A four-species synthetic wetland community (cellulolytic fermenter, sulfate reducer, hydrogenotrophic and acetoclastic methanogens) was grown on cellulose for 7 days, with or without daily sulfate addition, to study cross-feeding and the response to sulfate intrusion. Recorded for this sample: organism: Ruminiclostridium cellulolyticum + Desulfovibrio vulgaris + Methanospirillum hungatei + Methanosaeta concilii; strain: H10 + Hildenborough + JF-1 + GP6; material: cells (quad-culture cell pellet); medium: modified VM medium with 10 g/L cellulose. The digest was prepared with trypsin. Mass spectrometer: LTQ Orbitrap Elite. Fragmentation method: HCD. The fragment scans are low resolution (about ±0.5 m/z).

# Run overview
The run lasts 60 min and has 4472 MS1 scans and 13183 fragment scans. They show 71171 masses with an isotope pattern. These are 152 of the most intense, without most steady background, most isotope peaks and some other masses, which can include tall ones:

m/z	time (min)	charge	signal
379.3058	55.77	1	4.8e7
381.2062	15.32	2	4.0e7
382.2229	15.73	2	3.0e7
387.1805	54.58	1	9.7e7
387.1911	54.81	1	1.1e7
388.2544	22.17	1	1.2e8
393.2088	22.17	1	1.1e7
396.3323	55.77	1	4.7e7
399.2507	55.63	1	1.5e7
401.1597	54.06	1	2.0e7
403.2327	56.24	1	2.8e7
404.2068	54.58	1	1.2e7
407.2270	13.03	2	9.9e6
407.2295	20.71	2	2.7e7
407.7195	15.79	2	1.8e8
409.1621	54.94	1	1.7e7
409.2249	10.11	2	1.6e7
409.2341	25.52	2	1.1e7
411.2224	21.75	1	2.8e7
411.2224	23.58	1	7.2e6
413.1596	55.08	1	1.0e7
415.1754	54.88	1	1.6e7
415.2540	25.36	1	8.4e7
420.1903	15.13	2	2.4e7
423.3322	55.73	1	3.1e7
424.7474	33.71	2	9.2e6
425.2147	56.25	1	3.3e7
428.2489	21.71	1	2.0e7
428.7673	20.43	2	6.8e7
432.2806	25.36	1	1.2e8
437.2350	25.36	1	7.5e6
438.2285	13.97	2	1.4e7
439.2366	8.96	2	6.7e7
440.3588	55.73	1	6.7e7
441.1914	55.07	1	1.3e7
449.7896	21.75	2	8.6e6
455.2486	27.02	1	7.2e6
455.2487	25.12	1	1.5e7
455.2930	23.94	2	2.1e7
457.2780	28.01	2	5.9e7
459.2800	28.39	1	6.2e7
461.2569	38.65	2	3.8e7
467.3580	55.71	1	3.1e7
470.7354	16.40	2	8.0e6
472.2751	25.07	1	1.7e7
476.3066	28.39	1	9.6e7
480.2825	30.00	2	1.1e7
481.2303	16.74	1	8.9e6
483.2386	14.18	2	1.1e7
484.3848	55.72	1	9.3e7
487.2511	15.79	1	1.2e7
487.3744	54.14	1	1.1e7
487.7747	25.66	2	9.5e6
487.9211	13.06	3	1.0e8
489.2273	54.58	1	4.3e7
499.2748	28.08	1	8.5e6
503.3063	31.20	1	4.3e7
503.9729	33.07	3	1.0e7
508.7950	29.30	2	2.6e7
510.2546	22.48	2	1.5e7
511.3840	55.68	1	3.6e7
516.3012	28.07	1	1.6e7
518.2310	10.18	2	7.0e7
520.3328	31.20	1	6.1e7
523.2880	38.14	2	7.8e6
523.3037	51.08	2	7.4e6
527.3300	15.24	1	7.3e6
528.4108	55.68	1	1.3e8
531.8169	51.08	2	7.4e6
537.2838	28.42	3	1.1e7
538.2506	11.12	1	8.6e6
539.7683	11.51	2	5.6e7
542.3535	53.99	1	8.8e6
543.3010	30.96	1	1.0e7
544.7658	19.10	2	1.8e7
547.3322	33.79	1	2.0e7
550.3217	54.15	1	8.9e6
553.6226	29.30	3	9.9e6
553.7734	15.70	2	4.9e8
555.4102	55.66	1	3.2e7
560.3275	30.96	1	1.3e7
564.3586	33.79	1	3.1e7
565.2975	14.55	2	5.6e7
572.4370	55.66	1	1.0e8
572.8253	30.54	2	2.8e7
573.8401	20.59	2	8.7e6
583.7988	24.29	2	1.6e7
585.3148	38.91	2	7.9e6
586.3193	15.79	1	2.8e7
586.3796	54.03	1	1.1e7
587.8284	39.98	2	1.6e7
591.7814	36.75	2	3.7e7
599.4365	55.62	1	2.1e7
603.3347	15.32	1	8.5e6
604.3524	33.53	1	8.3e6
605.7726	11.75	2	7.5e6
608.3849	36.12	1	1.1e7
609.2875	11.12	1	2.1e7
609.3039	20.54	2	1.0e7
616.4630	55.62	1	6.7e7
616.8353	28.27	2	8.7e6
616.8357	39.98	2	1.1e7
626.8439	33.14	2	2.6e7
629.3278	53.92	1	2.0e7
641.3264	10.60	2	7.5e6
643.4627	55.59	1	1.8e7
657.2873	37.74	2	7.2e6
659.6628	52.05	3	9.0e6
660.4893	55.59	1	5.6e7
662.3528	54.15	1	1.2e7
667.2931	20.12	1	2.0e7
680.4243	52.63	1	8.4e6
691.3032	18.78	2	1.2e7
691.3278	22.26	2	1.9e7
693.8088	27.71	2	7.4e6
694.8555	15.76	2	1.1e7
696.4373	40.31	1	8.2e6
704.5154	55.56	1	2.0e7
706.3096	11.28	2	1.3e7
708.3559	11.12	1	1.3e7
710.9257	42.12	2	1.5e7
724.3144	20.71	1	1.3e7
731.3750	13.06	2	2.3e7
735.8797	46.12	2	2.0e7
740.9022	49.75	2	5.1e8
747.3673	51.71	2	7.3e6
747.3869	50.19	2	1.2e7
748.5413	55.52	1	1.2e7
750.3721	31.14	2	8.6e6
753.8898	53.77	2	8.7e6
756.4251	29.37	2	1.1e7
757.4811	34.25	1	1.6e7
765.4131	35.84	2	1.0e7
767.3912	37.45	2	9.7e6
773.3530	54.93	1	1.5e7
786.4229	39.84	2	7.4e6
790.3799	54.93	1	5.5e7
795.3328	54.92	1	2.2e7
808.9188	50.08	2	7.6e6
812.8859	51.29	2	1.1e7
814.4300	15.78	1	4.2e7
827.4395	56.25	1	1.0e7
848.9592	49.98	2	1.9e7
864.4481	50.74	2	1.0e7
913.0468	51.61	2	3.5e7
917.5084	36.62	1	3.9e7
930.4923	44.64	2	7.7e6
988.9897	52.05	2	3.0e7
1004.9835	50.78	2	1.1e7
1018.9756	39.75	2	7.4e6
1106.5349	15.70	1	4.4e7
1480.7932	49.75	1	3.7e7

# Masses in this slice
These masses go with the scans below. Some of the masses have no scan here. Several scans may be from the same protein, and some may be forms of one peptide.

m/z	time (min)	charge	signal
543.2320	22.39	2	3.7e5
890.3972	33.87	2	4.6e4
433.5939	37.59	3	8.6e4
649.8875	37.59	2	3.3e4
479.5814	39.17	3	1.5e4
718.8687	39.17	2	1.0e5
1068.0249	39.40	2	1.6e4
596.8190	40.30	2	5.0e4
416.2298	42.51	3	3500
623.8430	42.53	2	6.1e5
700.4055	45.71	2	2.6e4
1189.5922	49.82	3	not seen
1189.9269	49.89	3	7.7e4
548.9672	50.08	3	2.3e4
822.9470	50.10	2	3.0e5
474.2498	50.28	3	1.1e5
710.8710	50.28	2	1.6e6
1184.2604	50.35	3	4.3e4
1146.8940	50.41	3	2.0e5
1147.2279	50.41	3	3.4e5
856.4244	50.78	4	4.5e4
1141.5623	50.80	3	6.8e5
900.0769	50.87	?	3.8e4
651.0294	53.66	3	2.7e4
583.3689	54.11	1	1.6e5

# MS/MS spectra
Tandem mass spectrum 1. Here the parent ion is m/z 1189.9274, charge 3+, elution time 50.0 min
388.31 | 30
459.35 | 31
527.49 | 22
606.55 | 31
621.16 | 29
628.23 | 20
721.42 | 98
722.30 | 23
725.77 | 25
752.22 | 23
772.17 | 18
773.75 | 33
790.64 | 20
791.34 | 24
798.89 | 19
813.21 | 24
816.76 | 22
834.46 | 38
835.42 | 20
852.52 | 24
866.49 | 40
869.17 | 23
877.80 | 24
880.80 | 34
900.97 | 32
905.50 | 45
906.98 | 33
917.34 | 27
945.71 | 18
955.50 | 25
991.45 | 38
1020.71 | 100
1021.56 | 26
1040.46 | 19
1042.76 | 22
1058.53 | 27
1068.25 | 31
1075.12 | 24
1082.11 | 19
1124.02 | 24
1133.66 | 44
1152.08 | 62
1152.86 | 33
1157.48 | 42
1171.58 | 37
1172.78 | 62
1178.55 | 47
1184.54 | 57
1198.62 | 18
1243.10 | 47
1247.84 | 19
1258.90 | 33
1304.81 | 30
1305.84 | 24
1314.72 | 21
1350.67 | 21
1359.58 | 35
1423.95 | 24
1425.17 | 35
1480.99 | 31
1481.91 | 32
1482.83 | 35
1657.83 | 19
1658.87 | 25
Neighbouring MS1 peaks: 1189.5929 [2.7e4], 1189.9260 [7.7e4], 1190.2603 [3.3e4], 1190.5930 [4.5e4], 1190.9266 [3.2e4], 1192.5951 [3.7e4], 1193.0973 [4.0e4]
Assignments: y3+ 388.31 | y4+ 459.35 | y5+ 606.55 | y6+ 721.42 | y7+ 834.46 | y8+ 905.50 | y9+ 1020.71 | y10+ 1133.66 | y11+ 1247.84 | y12+ 1304.81 | y17++ 955.50 | y18++ 991.45 | y22++ 1198.62 | b5+ 527.49 | b10+ 1058.53 | b11+ 1171.58 | b16+ 1657.83 | b27++ 1423.95 | y6+ isotope 722.30 | y7+ isotope 835.42 | y9+ isotope 1021.56 | y12+ isotope 1305.84
Candidate: KAILTQTTSNISLTNADM(ox)NNDGNIDAIDFAQLK picked at isotope +1 (confidence 0.98)
From: Endoglucanase C (celCCC, P37699)

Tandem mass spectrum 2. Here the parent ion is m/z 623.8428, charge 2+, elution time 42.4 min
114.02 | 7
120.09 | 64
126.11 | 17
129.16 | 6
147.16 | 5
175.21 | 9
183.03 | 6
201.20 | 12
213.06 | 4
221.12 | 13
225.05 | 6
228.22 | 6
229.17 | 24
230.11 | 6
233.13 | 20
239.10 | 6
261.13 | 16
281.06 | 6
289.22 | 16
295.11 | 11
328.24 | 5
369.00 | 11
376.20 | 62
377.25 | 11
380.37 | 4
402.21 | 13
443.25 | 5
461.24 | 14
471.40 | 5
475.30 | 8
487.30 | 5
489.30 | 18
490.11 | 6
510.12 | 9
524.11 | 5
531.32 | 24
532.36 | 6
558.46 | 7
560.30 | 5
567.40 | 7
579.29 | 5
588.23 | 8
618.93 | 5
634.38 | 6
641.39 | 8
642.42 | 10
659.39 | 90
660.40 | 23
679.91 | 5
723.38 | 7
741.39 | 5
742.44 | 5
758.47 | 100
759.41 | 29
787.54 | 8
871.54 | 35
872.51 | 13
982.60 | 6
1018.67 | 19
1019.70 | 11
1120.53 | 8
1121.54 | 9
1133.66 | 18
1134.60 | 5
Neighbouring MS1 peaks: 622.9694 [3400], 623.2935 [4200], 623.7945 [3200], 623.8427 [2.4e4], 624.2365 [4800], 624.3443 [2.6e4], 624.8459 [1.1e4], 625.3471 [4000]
Assignments: y1+ 175.21 | y2+ 289.22 | y3+ 402.21 | y4+ 531.32 | y5+ 659.39 | y6+ 758.47 | y7+ 871.54 | y8+ 1018.67 | y8++ 510.12 | y9+ 1133.66 | y9++ 567.40 | b2+ 229.17 | b3+ 376.20 | b4+ 489.30 | y5-H2O+ 641.39 | y5-NH3+ 642.42 | y6-NH3+ 741.39 | b4-H2O+ 471.40 | a2+ 201.20 | a4+ 461.24 | a5+ 560.30 | Imm-F 120.09 | b3+ isotope 377.25 | b4+ isotope 490.11 | y4+ isotope 532.36 | y5+ isotope 660.40 | y6+ isotope 759.41 | y7+ isotope 872.51 | y8+ isotope 1019.70 | y9+ isotope 1134.60
Candidate: LDFLVQEINR (confidence 0.99)
From: YicC domain protein (Ccel_1793, B8I300)

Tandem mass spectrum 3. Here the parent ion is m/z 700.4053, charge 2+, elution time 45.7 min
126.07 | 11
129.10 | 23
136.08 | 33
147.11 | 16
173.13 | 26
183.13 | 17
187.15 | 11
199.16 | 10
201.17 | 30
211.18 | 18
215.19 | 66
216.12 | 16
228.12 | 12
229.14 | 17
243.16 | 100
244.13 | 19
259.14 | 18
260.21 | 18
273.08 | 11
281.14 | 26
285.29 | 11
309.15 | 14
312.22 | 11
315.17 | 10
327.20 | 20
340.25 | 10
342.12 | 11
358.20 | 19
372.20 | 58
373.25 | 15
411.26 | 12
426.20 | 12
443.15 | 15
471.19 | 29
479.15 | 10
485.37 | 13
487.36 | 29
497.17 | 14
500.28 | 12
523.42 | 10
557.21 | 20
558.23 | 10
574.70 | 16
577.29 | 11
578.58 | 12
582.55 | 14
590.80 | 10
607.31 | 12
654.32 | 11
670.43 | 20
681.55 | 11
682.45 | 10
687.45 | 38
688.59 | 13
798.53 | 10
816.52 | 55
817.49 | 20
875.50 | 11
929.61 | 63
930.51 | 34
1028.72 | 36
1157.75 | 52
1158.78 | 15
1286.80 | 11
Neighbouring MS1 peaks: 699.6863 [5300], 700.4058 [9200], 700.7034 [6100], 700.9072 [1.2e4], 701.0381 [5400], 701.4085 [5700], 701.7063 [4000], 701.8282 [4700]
Assignments: y1+ 147.11 | y2+ 260.21 | y4+ 487.36 | y6+ 687.45 | y7+ 816.52 | y8+ 929.61 | y9+ 1028.72 | y10+ 1157.75 | y11+ 1286.80 | b2+ 243.16 | b3+ 372.20 | b4+ 471.19 | y1-H2O+ 129.10 | y6-NH3+ 670.43 | y7-H2O+ 798.53 | a2+ 215.19 | y6+ isotope 688.59 | y7+ isotope 817.49 | y8+ isotope 930.51 | y10+ isotope 1158.78
Candidate: IEEVIESINIIK (confidence 0.99)
From: NADH dehydrogenase (Ubiquinone) 30 kDa subunit (Ccel_1687, B8I2P5)

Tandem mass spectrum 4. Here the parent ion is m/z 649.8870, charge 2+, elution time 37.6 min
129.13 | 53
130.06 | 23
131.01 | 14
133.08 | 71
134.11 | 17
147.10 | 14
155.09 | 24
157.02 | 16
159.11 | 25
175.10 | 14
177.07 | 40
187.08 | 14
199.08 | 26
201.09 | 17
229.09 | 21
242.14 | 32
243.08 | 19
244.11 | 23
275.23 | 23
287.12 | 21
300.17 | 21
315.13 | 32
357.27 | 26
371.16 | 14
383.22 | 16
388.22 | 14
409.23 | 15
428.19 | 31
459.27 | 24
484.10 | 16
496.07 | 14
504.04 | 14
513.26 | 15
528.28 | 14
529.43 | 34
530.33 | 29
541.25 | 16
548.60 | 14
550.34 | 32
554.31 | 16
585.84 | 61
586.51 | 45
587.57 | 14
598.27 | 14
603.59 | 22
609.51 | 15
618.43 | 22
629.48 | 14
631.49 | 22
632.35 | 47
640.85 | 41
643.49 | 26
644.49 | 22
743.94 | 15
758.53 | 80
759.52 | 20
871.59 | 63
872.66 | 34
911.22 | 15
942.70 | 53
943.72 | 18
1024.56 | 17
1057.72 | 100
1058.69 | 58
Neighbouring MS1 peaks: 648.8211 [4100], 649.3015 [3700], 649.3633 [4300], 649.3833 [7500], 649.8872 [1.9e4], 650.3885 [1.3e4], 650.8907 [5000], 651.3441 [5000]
Assignments: y1+ 147.10 | y2+ 275.23 | y3+ 388.22 | y4+ 459.27 | y6+ 643.49 | y7+ 758.53 | y8+ 871.59 | y9+ 942.70 | y10+ 1057.72 | y10++ 529.43 | y11++ 585.84 | b2+ 129.13 | b3+ 242.14 | b4+ 357.27 | b5+ 428.19 | b6+ 541.25 | b11+ 1024.56 | parent-H2O++ 640.85 | y7+ isotope 759.52 | y8+ isotope 872.66 | y9+ isotope 943.72 | y10+ isotope 1058.69
Candidate: GAIDALDIAALKK (confidence 0.99)
From: Endoglucanase C (celCCC, P37699)

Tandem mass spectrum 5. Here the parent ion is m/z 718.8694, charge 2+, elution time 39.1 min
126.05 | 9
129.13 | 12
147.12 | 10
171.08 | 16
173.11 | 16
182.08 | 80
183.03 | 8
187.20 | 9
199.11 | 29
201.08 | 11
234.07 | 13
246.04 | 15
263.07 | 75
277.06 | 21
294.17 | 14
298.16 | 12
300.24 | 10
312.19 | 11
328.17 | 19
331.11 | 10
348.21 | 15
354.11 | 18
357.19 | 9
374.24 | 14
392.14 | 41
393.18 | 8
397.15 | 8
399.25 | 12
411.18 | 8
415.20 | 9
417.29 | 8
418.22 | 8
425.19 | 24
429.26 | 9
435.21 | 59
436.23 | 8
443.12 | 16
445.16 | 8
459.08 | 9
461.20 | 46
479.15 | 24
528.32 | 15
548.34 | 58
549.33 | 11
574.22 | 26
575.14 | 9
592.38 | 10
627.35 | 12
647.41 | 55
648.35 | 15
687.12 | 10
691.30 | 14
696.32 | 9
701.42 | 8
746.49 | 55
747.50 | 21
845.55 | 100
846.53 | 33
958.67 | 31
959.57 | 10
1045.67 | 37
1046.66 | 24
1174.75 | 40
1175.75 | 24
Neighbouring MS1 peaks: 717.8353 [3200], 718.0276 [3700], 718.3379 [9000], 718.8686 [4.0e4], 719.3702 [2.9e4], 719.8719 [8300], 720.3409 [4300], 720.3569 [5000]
Assignments: y1+ 147.12 | y2+ 234.07 | y3+ 348.21 | y4+ 435.21 | y5+ 548.34 | y6+ 647.41 | y7+ 746.49 | y8+ 845.55 | y9+ 958.67 | y10+ 1045.67 | y11+ 1174.75 | b2+ 263.07 | b3+ 392.14 | b4+ 479.15 | b5+ 592.38 | b6+ 691.30 | y1-H2O+ 129.13 | y4-H2O+ 417.29 | y4-NH3+ 418.22 | b4-H2O+ 461.20 | b5-H2O+ 574.22 | b3+ isotope 393.18 | y4+ isotope 436.23 | y5+ isotope 549.33 | b5-H2O+ isotope 575.14 | y6+ isotope 648.35 | y7+ isotope 747.50 | y8+ isotope 846.53 | y9+ isotope 959.57 | y10+ isotope 1046.66 | y11+ isotope 1175.75
Candidate: DM(ox)ESIVVVLSNSK (confidence 0.99)
From: Peptidase S1 and S6 chymotrypsin/Hap (Ccel_1938, B8I3E3)

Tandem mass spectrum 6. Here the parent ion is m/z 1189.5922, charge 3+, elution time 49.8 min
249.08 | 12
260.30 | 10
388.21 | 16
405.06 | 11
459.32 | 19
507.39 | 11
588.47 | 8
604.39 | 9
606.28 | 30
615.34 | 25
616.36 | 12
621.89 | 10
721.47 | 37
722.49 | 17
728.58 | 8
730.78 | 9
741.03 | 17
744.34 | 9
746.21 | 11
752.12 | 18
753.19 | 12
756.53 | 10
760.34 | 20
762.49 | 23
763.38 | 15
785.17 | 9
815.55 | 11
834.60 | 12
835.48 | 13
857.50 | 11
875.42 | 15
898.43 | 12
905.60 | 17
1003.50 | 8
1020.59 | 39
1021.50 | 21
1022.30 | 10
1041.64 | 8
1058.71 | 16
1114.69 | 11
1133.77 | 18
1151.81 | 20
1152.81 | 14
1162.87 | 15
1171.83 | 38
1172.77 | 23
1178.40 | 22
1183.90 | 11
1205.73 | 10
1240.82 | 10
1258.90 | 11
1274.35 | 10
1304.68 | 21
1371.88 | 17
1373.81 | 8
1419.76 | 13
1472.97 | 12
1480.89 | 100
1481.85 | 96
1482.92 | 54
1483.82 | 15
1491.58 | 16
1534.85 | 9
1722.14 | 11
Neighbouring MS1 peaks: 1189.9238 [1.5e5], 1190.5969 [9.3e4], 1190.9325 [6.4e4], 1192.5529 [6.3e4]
Assignments: y2+ 260.30 | y3+ 388.21 | y4+ 459.32 | y5+ 606.28 | y6+ 721.47 | y7+ 834.60 | y8+ 905.60 | y9+ 1020.59 | y10+ 1133.77 | y12+ 1304.68 | y13+ 1419.76 | b7+ 756.53 | b8+ 857.50 | b10+ 1058.71 | b11+ 1171.83 | b12+ 1258.90 | b13+ 1371.88 | b14+ 1472.97 | b24++ 1274.35 | b28++ 1480.89 | y5-H2O+ 588.47 | y9-NH3+ 1003.50 | b10-NH3+ 1041.64 | b12-H2O+ 1240.82 | b22-H2O++ 1151.81 | parent-H2O+++ 1183.90 | y6+ isotope 722.49 | y9+ isotope 1021.50 | b11+ isotope 1172.77
Candidate: KAILTQTTSNISLTNADM(ox)NNDGNIDAIDFAQLK (confidence 0.99)
From: Endoglucanase C (celCCC, P37699)

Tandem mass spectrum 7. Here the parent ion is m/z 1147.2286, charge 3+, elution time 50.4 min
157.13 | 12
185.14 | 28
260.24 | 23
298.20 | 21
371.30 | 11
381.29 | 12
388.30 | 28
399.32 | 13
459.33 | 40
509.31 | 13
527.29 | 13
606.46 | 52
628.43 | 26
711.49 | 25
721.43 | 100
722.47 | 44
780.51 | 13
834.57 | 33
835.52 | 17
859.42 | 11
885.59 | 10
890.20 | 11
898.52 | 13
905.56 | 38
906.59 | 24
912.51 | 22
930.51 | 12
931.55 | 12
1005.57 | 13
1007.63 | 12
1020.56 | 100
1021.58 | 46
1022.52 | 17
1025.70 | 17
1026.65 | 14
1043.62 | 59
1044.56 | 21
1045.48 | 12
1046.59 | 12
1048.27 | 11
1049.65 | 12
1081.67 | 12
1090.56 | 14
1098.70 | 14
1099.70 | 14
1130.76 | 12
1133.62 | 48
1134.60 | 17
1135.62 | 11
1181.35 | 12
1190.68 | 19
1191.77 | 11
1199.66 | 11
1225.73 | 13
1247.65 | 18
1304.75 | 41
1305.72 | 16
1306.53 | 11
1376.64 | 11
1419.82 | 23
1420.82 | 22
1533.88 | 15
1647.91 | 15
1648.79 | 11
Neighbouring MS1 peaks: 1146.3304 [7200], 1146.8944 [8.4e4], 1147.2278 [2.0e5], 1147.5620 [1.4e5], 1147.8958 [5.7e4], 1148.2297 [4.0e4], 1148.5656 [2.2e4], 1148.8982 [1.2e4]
Assignments: y2+ 260.24 | y3+ 388.30 | y4+ 459.33 | y5+ 606.46 | y6+ 721.43 | y7+ 834.57 | y8+ 905.56 | y9+ 1020.56 | y10+ 1133.62 | y11+ 1247.65 | y12+ 1304.75 | y13+ 1419.82 | y14+ 1533.88 | y15+ 1647.91 | y19++ 1048.27 | y20++ 1098.70 | b2+ 185.14 | b3+ 298.20 | b4+ 399.32 | b5+ 527.29 | b6+ 628.43 | b9+ 930.51 | b10+ 1043.62 | b11+ 1130.76 | b4-H2O+ 381.29 | b5-H2O+ 509.31 | b7-H2O+ 711.49 | b9-H2O+ 912.51 | b10-H2O+ 1025.70 | b12-H2O+ 1225.73 | a2+ 157.13 | y3-NH3+ or a4+ 371.30 | y6+ isotope 722.47 | y7+ isotope 835.52 | y8+ isotope 906.59 | y9+ isotope 1021.58 | b10-H2O+ isotope 1026.65 | b10+ isotope 1044.56 | y10+ isotope 1134.60 | y12+ isotope 1305.72 | y13+ isotope 1420.82 | y15+ isotope 1648.79
Candidate: AILTQTTSNISLTNADM(ox)NNDGNIDAIDFAQLK picked at isotope +1 (confidence 0.98)
From: Endoglucanase C (celCCC, P37699)

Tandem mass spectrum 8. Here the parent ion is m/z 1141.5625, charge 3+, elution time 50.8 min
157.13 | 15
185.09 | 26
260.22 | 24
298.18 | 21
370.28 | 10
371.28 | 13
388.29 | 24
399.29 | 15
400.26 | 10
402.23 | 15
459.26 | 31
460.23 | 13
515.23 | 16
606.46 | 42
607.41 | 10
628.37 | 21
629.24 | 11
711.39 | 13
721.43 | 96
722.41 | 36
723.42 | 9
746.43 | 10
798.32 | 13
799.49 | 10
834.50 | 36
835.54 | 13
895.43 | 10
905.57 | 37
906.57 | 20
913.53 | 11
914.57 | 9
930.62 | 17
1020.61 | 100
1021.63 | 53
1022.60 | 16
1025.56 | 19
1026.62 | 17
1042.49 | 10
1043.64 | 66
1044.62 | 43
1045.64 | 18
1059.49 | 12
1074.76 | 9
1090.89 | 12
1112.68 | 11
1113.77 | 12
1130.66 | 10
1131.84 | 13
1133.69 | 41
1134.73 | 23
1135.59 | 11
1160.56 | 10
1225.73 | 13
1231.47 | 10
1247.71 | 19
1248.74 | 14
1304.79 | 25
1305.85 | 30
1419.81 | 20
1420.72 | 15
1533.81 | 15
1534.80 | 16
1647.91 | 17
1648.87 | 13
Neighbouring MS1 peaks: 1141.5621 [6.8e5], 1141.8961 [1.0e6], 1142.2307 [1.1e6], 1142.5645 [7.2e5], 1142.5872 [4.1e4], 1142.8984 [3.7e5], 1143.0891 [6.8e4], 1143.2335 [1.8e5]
Against scan 6, the neutral mass is about 144.09 Da lighter. Recurring here: scan 6's y5+, y6+, y7+, y8+, y9+, y10+, y12+ and y13+.
Assignments: y2+ 260.22 | y3+ 388.29 | y4+ 459.26 | y5+ 606.46 | y6+ 721.43 | y7+ 834.50 | y8+ 905.57 | y9+ 1020.61 | y10+ 1133.69 | y11+ 1247.71 | y12+ 1304.79 | y13+ 1419.81 | y14+ 1533.81 | y15+ 1647.91 | y20++ 1090.89 | b2+ 185.09 | b3+ 298.18 | b4+ 399.29 | b6+ 628.37 | b9+ 930.62 | b10+ 1043.64 | b11+ 1130.66 | y3-H2O+ 370.28 | b7-H2O+ 711.39 | b9-NH3+ 913.53 | b10-H2O+ 1025.56 | b11-H2O+ 1112.68 | b12-H2O+ 1225.73 | a2+ 157.13 | y3-NH3+ or a4+ 371.28 | y4+ isotope 460.23 | y5+ isotope 607.41 | b6+ isotope 629.24 | y6+ isotope 722.41 | y7+ isotope 835.54 | y8+ isotope 906.57 | y9+ isotope 1021.63 | b10+ isotope 1044.62 | y10+ isotope 1134.73 | y11+ isotope 1248.74 | y13+ isotope 1420.72 | y14+ isotope 1534.80 | y15+ isotope 1648.87
Candidate: AILTQTTSNISLTNADMNNDGNIDAIDFAQLK (confidence 0.99)
From: Endoglucanase C (celCCC, P37699)

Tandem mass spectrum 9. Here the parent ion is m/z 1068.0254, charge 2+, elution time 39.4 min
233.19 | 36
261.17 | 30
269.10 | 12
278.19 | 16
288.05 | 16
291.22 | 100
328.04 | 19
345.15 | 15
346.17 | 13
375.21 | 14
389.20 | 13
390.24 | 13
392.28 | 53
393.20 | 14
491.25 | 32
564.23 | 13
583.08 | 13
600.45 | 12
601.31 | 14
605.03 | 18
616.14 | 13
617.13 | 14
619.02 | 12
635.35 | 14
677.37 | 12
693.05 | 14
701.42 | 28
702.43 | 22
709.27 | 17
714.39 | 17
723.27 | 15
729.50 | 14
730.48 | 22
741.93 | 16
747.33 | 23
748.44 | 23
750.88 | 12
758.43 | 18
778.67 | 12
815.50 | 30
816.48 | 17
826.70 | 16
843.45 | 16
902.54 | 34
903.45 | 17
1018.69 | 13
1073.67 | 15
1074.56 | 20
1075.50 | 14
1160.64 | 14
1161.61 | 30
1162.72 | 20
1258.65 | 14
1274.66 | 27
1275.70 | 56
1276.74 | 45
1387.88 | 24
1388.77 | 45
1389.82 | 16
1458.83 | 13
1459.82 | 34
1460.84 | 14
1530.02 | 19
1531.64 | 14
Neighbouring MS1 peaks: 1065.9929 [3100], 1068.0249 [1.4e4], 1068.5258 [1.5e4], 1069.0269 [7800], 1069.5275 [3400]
Assignments: y2+ 278.19 | y3+ 392.28 | y4+ 491.25 | y6+ 701.42 | y7+ 758.43 | y8+ 815.50 | y9+ 902.54 | y11+ 1074.56 | y12+ 1161.61 | y13+ 1275.70 | y14+ 1388.77 | y15+ 1459.82 | b2+ 261.17 | b3+ 389.20 | b7+ 747.33 | b16+ 1531.64 | y3-NH3+ 375.21 | y13-NH3+ 1258.65 | b7-H2O+ 729.50 | b8-NH3+ 843.45 | a2+ 233.19 | b7-NH3+ or y15++ 730.48 | y3+ isotope 393.20 | y8+ isotope 816.48 | y9+ isotope 903.45 | y11+ isotope 1075.50 | y12+ isotope 1162.72 | y13+ isotope 1276.74 | y14+ isotope 1389.82 | y15+ isotope 1460.84
Candidate: FIQTDAAINSGN(deam)SGGPLVNMK (confidence 0.40) / FIQ(deam)TDAAINSGNSGGPLVNMK (confidence 0.35) / FIQTDAAIN(deam)SGNSGGPLVNMK (confidence 0.15)
The doubt is over which residue is modified.
From: Peptidase S1 and S6 chymotrypsin/Hap (Ccel_1938, B8I3E3)

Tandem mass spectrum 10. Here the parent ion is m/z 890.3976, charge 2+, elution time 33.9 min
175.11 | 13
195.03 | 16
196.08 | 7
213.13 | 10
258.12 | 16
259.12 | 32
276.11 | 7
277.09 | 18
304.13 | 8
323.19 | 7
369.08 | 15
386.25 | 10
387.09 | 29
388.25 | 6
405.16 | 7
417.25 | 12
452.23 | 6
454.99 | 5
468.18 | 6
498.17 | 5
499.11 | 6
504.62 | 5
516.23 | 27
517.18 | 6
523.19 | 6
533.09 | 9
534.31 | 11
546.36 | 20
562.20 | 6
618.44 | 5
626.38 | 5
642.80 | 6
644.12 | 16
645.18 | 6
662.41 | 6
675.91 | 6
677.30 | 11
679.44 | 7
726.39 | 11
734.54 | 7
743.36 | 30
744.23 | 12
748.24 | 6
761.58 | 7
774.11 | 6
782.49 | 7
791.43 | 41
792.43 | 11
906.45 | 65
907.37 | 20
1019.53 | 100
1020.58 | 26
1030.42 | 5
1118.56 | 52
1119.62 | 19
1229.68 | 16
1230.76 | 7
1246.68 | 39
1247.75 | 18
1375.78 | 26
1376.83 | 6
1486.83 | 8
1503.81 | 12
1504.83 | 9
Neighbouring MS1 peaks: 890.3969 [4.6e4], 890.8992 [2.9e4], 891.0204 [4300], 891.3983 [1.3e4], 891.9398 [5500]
Assignments: y1+ 175.11 | y2+ 304.13 | y3+ 417.25 | y4+ 546.36 | y5+ 677.30 | y6+ 791.43 | y7+ 906.45 | y8+ 1019.53 | y9+ 1118.56 | y10+ 1246.68 | y11+ 1375.78 | y12+ 1503.81 | b2+ 277.09 | b3+ 405.16 | b4+ 534.31 | b5+ 662.41 | y10-NH3+ 1229.68 | y11-H2O++ 679.44 | y12-NH3+ 1486.83 | b2-H2O+ 259.12 | b3-H2O+ 387.09 | b4-H2O+ 516.23 | b6-H2O+ 743.36 | b6-H2O+ isotope 744.23 | y6+ isotope 792.43 | y7+ isotope 907.37 | y8+ isotope 1020.58 | y9+ isotope 1119.62 | y10-NH3+ isotope 1230.76 | y10+ isotope 1247.75 | y11+ isotope 1376.83 | y12+ isotope 1504.83
Candidate: EM(ox)QEQVLDNMELER (confidence 0.99)
From: Elongation factor 4 (lepA, B8I3E6)

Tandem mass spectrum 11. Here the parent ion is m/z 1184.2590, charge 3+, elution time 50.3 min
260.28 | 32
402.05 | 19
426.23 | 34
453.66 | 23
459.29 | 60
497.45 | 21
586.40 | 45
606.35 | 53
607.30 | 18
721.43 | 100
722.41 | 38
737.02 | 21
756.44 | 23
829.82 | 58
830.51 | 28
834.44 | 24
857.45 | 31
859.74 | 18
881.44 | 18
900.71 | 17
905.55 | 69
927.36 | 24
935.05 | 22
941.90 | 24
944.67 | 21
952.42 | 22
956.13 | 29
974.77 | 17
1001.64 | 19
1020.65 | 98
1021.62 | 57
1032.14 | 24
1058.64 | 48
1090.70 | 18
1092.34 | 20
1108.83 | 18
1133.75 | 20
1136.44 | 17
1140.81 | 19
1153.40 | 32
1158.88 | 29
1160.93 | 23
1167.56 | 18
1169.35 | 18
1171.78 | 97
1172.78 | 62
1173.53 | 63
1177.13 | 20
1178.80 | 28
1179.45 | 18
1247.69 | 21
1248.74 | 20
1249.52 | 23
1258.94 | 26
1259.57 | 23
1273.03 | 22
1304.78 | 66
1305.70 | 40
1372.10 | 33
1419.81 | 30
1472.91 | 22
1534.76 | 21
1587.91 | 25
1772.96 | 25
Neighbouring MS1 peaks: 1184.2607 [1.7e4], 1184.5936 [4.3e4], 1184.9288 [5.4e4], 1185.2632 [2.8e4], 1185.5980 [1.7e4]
Against scan 6, the neutral mass is about 16.00 Da lighter. Shared peaks include that scan's y5+, y6+, y7+, y8+, y9+, y10+, y12+ and y13+.
Assignments: y2+ 260.28 | y4+ 459.29 | y5+ 606.35 | y6+ 721.43 | y7+ 834.44 | y8+ 905.55 | y9+ 1020.65 | y10+ 1133.75 | y11+ 1247.69 | y12+ 1304.78 | y13+ 1419.81 | y20++ 1090.70 | b4+ 426.23 | b7+ 756.44 | b8+ 857.45 | b9+ 944.67 | b10+ 1058.64 | b11+ 1171.78 | b11++ 586.40 | b12+ 1258.94 | b14+ 1472.91 | b14++ 737.02 | b16++ 829.82 | b17+ 1772.96 | b18++ 952.42 | y5+ isotope 607.30 | y6+ isotope 722.41 | y9+ isotope 1021.62 | b11+ isotope 1172.78 | y11+ isotope 1248.74 | y12+ isotope 1305.70
Candidate: KAILTQTTSNISLTNADMNNDGNIDAIDFAQLK (confidence 0.99)
From: Endoglucanase C (celCCC, P37699)

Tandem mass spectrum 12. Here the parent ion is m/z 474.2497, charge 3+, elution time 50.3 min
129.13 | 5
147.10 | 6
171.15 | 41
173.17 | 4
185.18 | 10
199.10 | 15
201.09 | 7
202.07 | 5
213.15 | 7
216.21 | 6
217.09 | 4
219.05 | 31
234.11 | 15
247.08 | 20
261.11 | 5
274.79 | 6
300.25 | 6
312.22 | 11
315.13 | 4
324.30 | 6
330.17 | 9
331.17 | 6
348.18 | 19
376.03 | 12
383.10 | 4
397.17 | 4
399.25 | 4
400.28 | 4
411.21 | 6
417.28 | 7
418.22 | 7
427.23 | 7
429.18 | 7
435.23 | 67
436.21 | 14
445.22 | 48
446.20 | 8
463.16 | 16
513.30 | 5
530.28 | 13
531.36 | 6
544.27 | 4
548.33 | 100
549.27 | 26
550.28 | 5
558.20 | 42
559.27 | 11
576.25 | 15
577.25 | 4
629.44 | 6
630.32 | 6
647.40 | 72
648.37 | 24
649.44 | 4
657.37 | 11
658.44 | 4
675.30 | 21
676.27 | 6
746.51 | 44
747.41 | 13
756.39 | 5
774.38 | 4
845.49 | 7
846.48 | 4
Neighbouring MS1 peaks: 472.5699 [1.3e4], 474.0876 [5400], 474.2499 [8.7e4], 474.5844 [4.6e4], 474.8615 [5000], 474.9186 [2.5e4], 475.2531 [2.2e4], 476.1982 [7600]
Against scan 5, this peptide measures about 16.00 Da lighter. Shared peaks include scan 5's y1+, y2+, y3+, y4+, y5+, y6+, y7+ and y8+. Shifted by that mass: scan 5's b2+ to 247.08, b3+ to 376.03, b4+ to 463.16, b5+ to 576.25, b6+ to 675.30.
Assignments: y1+ 147.10 | y2+ 234.11 | y3+ 348.18 | y4+ 435.23 | y5+ 548.33 | y6+ 647.40 | y6++ 324.30 | y7+ 746.51 | y8+ 845.49 | b2+ 247.08 | b3+ 376.03 | b4+ 463.16 | b5+ 576.25 | b6+ 675.30 | b7+ 774.38 | y1-H2O+ 129.13 | y2-H2O+ 216.21 | y3-H2O+ 330.17 | y4-H2O+ 417.28 | y4-NH3+ 418.22 | y5-H2O+ 530.28 | y6-NH3+ 630.32 | b4-H2O+ 445.22 | b5-H2O+ 558.20 | b6-H2O+ 657.37 | b7-H2O+ 756.39 | a2+ 219.05 | y4+ isotope 436.21 | b4-H2O+ isotope 446.20 | y5+ isotope 549.27 | b5-H2O+ isotope 559.27 | b5+ isotope 577.25 | y6+ isotope 648.37 | b6-H2O+ isotope 658.44 | b6+ isotope 676.27 | y7+ isotope 747.41 | y8+ isotope 846.48
Candidate: DMESIVVVLSNSK (confidence 0.99)
From: Peptidase S1 and S6 chymotrypsin/Hap (Ccel_1938, B8I3E3)

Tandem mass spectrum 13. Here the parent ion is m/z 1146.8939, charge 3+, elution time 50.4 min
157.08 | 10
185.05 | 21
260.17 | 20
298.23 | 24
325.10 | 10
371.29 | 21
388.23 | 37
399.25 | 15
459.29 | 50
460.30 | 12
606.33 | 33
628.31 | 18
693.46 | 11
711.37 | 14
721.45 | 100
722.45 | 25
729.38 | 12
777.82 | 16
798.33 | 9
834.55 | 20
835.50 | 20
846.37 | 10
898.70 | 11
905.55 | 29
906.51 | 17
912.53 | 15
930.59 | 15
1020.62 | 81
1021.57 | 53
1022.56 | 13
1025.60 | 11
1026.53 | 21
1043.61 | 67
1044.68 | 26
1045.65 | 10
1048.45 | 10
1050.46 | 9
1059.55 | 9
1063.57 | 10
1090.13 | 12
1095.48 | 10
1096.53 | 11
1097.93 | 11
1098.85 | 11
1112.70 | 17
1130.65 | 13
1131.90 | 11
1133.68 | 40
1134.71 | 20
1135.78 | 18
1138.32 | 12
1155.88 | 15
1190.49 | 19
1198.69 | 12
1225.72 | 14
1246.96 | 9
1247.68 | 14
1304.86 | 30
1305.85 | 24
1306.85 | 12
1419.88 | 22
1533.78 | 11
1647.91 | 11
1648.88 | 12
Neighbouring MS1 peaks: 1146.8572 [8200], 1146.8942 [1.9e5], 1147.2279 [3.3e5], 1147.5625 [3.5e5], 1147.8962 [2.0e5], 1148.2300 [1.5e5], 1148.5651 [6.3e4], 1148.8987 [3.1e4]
Against scan 8, the neutral mass is about 15.99 Da heavier. Shared peaks include that scan's y8+, y9+, y10+, y11+, y12+, y13+, y14+ and y15+. Moved by the same mass, divided by the ion's charge: scan 8's y20++ to 1098.85.
Assignments: y2+ 260.17 | y3+ 388.23 | y4+ 459.29 | y5+ 606.33 | y6+ 721.45 | y7+ 834.55 | y8+ 905.55 | y9+ 1020.62 | y10+ 1133.68 | y11+ 1247.68 | y12+ 1304.86 | y13+ 1419.88 | y14+ 1533.78 | y15+ 1647.91 | y19++ 1048.45 | y20++ 1098.85 | y22++ 1198.69 | b2+ 185.05 | b3+ 298.23 | b4+ 399.25 | b6+ 628.31 | b7+ 729.38 | b9+ 930.59 | b10+ 1043.61 | b11+ 1130.65 | b21++ 1096.53 | b7-H2O+ 711.37 | b9-H2O+ 912.53 | b10-H2O+ 1025.60 | b10-NH3+ 1026.53 | b11-H2O+ 1112.70 | b12-H2O+ 1225.72 | a2+ 157.08 | y3-NH3+ or a4+ 371.29 | y4+ isotope 460.30 | y6+ isotope 722.45 | y8+ isotope 906.51 | y9+ isotope 1021.57 | b10+ isotope 1044.68 | y10+ isotope 1134.71 | y12+ isotope 1305.85 | y15+ isotope 1648.88
Candidate: AILTQTTSNISLTNADM(ox)NNDGNIDAIDFAQLK (confidence 0.99)
From: Endoglucanase C (celCCC, P37699)

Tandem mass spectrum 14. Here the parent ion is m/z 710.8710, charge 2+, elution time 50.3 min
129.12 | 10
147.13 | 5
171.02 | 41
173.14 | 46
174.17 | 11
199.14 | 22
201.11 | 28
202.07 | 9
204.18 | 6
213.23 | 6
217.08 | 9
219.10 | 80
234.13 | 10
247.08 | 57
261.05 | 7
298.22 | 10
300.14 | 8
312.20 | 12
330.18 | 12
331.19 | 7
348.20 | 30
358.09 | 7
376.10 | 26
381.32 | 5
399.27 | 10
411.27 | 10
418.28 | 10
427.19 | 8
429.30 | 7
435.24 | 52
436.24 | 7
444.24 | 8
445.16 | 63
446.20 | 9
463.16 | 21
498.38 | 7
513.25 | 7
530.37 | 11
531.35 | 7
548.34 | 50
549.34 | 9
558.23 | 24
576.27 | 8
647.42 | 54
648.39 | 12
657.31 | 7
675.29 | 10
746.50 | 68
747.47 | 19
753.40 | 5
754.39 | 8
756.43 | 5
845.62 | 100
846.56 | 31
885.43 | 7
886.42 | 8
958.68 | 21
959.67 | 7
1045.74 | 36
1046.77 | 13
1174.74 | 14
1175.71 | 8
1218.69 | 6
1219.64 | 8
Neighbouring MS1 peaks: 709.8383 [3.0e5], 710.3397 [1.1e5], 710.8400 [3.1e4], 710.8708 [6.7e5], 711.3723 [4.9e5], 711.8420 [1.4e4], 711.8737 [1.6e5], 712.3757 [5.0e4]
Same neutral mass as scan 12, in a different charge state and at about the same time. Shared peaks include scan 12's b6+, y1+, y2+, y4+, y5+, y6+, y7+ and y8+.
Assignments: y1+ 147.13 | y2+ 234.13 | y4+ 435.24 | y5+ 548.34 | y6+ 647.42 | y7+ 746.50 | y8+ 845.62 | y9+ 958.68 | y10+ 1045.74 | y11+ 1174.74 | b2+ 247.08 | b3+ 376.10 | b4+ 463.16 | b5+ 576.27 | b6+ 675.29 | y1-H2O+ 129.12 | y2-NH3+ 217.08 | y3-H2O+ 330.18 | y4-NH3+ 418.28 | y5-H2O+ 530.37 | b3-H2O+ 358.09 | b4-H2O+ 445.16 | b5-H2O+ 558.23 | b6-H2O+ 657.31 | b7-H2O+ 756.43 | a2+ 219.10 | y3+ or a3+ 348.20 | y4+ isotope 436.24 | b4-H2O+ isotope 446.20 | y5+ isotope 549.34 | y6+ isotope 648.39 | y7+ isotope 747.47 | y8+ isotope 846.56 | y9+ isotope 959.67 | y10+ isotope 1046.77 | y11+ isotope 1175.71
Candidate: DMESIVVVLSNSK (confidence 0.99)
From: Peptidase S1 and S6 chymotrypsin/Hap (Ccel_1938, B8I3E3)

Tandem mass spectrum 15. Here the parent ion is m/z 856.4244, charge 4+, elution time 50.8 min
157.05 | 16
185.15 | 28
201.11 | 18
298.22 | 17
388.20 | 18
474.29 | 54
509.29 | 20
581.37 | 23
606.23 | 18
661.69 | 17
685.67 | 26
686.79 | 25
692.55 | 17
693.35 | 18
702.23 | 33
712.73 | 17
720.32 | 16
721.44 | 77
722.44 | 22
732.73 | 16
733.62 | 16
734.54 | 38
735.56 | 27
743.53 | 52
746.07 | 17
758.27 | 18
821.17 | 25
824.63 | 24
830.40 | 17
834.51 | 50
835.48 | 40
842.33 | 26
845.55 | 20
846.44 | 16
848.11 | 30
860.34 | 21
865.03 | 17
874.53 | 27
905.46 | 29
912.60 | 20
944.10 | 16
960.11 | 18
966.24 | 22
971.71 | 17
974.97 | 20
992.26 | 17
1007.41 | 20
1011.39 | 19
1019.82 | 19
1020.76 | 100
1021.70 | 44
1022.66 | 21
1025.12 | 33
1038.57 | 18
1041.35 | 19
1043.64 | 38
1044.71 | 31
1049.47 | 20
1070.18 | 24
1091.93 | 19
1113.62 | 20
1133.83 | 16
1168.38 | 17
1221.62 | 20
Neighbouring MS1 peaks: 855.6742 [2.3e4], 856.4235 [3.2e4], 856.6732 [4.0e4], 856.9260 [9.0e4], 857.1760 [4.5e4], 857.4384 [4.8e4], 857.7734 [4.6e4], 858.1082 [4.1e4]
The same neutral mass as scan 8, at another charge and at about the same time. Shared peaks include scan 8's b2+, b3+, b10+, y3+, y6+, y7+, y8+ and y9+.
Assignments: y3+ 388.20 | y6+ 721.44 | y7+ 834.51 | y8+ 905.46 | y9+ 1020.76 | y15++ 824.63 | b2+ 185.15 | b3+ 298.22 | b10+ 1043.64 | b5-H2O+ 509.29 | b9-H2O+ 912.60 | b11-NH3+ 1113.62 | y6+ isotope 722.44 | y9+ isotope 1021.70 | b10+ isotope 1044.71
Candidate: AILTQTTSNISLTNADMNNDGNIDAIDFAQLK (confidence 0.90)
From: Endoglucanase C (celCCC, P37699)

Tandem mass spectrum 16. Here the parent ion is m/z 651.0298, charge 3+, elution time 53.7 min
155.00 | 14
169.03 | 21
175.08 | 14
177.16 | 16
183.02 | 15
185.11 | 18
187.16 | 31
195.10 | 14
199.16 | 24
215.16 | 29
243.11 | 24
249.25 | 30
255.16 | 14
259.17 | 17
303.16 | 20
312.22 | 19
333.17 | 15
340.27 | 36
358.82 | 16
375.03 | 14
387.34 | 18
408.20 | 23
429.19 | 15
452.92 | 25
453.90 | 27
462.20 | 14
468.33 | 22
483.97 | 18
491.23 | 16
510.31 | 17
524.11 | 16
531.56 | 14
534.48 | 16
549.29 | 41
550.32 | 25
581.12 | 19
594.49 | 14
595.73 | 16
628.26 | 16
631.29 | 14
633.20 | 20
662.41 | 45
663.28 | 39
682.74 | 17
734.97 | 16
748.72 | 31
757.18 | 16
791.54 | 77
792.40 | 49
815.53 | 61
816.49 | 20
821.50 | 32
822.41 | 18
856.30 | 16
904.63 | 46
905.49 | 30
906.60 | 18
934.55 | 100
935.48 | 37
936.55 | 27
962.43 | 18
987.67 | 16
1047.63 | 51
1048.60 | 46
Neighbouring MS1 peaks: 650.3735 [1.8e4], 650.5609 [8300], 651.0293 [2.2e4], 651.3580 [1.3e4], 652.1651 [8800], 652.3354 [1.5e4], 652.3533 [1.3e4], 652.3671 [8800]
Assignments: y3+ 333.17 | y4+ 462.20 | y5+ 549.29 | y6+ 662.41 | y7+ 791.54 | y8+ 904.63 | y8++ 452.92 | b7++ 375.03 | b9+ 934.55 | b10+ 1047.63 | b11++ 581.12 | a2+ 199.16 | y7+ isotope 792.40 | y8+ isotope 905.49 | b9+ isotope 935.48
Candidate: IIGHEVVGEIIELSESVK (confidence 0.99)
From: Alcohol dehydrogenase GroES domain protein (Ccel_1030, B8I9D2)

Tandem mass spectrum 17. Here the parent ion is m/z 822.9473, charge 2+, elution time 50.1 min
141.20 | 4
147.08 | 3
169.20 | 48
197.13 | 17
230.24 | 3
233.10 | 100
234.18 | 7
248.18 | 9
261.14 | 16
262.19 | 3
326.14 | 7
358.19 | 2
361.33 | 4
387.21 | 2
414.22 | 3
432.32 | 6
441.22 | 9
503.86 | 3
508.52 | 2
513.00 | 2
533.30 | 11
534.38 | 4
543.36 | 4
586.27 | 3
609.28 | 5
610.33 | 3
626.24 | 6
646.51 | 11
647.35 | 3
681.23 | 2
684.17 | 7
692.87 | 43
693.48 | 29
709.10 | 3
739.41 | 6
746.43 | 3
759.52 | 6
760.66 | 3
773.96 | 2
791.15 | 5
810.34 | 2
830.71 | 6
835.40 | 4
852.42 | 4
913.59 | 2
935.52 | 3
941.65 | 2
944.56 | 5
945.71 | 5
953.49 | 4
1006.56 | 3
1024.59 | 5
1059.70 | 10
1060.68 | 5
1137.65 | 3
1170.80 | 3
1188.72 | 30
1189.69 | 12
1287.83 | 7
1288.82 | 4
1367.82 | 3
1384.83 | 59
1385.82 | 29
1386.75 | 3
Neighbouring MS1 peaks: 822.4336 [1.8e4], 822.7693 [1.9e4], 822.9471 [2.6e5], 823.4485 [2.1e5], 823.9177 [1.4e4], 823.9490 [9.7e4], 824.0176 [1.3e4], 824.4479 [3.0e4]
Assignments: y1+ 147.08 | y2+ 248.18 | y3+ 361.33 | y4+ 432.32 | y5+ 533.30 | y6+ 646.51 | y7+ 759.52 | y8+ 830.71 | y9+ 944.56 | y10+ 1059.70 | y11+ 1188.72 | y12+ 1287.83 | y13+ 1384.83 | y13++ 692.87 | b2+ 261.14 | b3+ 358.19 | b5+ 586.27 | y2-H2O+ 230.24 | y13-NH3+ 1367.82 | a2+ 233.10 | y5+ isotope 534.38 | y6+ isotope 647.35 | y7+ isotope 760.66 | y10+ isotope 1060.68 | y11+ isotope 1189.69 | y12+ isotope 1288.82 | y13+ isotope 1385.82
Candidate: M(ox)IPVEDNALITALTK (confidence 0.99)
From: GerMN domain-containing protein (Ccel_0225, B8I532)

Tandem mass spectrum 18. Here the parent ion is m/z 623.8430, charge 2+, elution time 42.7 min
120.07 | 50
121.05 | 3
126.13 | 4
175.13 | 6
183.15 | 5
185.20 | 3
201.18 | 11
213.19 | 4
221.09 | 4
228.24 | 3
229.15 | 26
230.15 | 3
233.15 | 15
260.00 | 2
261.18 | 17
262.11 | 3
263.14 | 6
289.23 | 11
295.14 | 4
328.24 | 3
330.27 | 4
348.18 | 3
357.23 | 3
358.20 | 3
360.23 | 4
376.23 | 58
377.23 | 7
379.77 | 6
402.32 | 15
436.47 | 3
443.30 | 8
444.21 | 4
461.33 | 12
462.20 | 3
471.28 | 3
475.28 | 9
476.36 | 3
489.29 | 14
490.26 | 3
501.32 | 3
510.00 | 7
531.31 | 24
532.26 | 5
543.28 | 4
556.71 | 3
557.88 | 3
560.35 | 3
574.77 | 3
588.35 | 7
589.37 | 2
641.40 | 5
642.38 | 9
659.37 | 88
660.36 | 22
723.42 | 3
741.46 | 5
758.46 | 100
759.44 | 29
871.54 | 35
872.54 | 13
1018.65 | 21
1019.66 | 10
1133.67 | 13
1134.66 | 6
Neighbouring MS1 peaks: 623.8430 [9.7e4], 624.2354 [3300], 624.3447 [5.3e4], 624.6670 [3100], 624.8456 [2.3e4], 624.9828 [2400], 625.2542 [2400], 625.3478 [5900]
The same precursor as scan 2 and at about the same time. Recurring here: that scan's y3+, y4+, y5+, y6+, y7+, y8+, y8++ and y9+.
Assignments: y1+ 175.13 | y2+ 289.23 | y3+ 402.32 | y4+ 531.31 | y5+ 659.37 | y5++ 330.27 | y6+ 758.46 | y6++ 379.77 | y7+ 871.54 | y7++ 436.47 | y8+ 1018.65 | y8++ 510.00 | y9+ 1133.67 | b2+ 229.15 | b3+ 376.23 | b4+ 489.29 | b5+ 588.35 | y5-H2O+ 641.40 | y5-NH3+ 642.38 | y6-NH3+ 741.46 | b3-H2O+ 358.20 | b4-H2O+ 471.28 | a2+ 201.18 | a3+ 348.18 | a4+ 461.33 | a5+ 560.35 | Imm-F 120.07 | b3+ isotope 377.23 | b4+ isotope 490.26 | y4+ isotope 532.26 | b5+ isotope 589.37 | y5+ isotope 660.36 | y6+ isotope 759.44 | y7+ isotope 872.54 | y8+ isotope 1019.66 | y9+ isotope 1134.66
Candidate: LDFLVQEINR (confidence 0.99)
From: YicC domain protein (Ccel_1793, B8I300)

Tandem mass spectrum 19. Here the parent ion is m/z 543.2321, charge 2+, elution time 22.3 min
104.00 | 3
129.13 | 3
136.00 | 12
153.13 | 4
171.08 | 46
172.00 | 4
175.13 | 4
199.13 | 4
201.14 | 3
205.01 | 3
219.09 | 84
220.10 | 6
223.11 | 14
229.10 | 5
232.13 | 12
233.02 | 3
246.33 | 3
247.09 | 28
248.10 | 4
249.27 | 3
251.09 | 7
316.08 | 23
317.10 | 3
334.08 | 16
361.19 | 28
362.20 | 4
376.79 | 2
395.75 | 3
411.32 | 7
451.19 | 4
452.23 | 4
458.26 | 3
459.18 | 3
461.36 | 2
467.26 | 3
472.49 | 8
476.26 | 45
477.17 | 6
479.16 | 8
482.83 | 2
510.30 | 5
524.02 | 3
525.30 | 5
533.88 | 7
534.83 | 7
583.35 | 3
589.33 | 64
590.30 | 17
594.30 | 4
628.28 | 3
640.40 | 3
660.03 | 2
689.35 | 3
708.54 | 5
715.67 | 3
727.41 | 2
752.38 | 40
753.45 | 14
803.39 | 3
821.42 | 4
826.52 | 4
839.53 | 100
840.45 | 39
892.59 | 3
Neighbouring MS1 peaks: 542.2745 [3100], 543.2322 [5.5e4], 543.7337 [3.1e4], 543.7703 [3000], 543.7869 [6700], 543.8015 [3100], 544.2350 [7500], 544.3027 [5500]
Assignments: y1+ 175.13 | y2+ 232.13 | y3+ 361.19 | y4+ 476.26 | y5+ 589.33 | y6+ 752.38 | y7+ 839.53 | b2+ 247.09 | b3+ 334.08 | y4-H2O+ 458.26 | y4-NH3+ 459.18 | y7-H2O+ 821.42 | b2-H2O+ 229.10 | b3-H2O+ 316.08 | b4-H2O+ 479.16 | a2+ 219.09 | Imm-M 104.00 | Imm-Y 136.00 | y3+ isotope 362.20 | y4+ isotope 477.17 | y5+ isotope 590.30 | y6+ isotope 753.45 | y7+ isotope 840.45
Candidate: DMSYIDEGR (confidence 0.99)
From: Elongation factor 4 (lepA, B8I3E6)

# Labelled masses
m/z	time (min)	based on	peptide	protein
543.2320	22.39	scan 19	DMSYIDEGR	lepA
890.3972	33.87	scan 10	EM(ox)QEQVLDNMELER	lepA
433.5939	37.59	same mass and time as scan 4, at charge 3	GAIDALDIAALKK	celCCC
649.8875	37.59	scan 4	GAIDALDIAALKK	celCCC
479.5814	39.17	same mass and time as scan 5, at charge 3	DM(ox)ESIVVVLSNSK	Peptidase S1 and S6 chymotrypsin/Hap (B8I3E3)
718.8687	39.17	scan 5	DM(ox)ESIVVVLSNSK	Peptidase S1 and S6 chymotrypsin/Hap (B8I3E3)
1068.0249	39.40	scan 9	FIQTDAAINSGN(deam)SGGPLVNMK (site uncertain)	Peptidase S1 and S6 chymotrypsin/Hap (B8I3E3)
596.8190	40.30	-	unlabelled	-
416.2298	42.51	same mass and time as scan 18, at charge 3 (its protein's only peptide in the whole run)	LDFLVQEINR	YicC domain protein (B8I300) (rests on one peptide)
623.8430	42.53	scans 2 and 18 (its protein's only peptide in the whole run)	LDFLVQEINR	YicC domain protein (B8I300) (rests on one peptide)
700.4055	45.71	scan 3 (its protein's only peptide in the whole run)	IEEVIESINIIK	NADH dehydrogenase (Ubiquinone) 30 kDa subunit (B8I2P5) (rests on one peptide)
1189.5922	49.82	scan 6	KAILTQTTSNISLTNADM(ox)NNDGNIDAIDFAQLK	celCCC
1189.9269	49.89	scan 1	KAILTQTTSNISLTNADM(ox)NNDGNIDAIDFAQLK picked at isotope +1	celCCC
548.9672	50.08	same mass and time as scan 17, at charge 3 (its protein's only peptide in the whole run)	M(ox)IPVEDNALITALTK	GerMN domain-containing protein (B8I532) (rests on one peptide)
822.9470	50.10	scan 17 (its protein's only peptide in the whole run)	M(ox)IPVEDNALITALTK	GerMN domain-containing protein (B8I532) (rests on one peptide)
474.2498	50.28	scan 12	DMESIVVVLSNSK	Peptidase S1 and S6 chymotrypsin/Hap (B8I3E3)
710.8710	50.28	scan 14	DMESIVVVLSNSK	Peptidase S1 and S6 chymotrypsin/Hap (B8I3E3)
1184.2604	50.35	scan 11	KAILTQTTSNISLTNADMNNDGNIDAIDFAQLK	celCCC
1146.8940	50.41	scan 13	AILTQTTSNISLTNADM(ox)NNDGNIDAIDFAQLK	celCCC
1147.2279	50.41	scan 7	AILTQTTSNISLTNADM(ox)NNDGNIDAIDFAQLK picked at isotope +1	celCCC
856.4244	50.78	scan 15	AILTQTTSNISLTNADMNNDGNIDAIDFAQLK	celCCC
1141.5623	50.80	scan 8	AILTQTTSNISLTNADMNNDGNIDAIDFAQLK	celCCC
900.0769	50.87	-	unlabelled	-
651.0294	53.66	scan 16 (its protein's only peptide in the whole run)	IIGHEVVGEIIELSESVK	Alcohol dehydrogenase GroES domain protein (B8I9D2) (rests on one peptide)
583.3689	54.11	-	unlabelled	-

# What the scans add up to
- Scans 1, 4, 6, 7, 8, 11, 13 and 15: 3 peptides of Endoglucanase C (celCCC, P37699). These scans cover residues 411-455 of its 460 residues.
- Scans 5, 9, 12 and 14: 2 peptides of Peptidase S1 and S6 chymotrypsin/Hap (Ccel_1938, B8I3E3). These scans cover residues 134-146 and 221-241 of its 377 residues.
- Scans 10 and 19: 2 peptides of Elongation factor 4 (lepA, B8I3E6). These scans cover residues 40-53 and 437-445 of its 602 residues.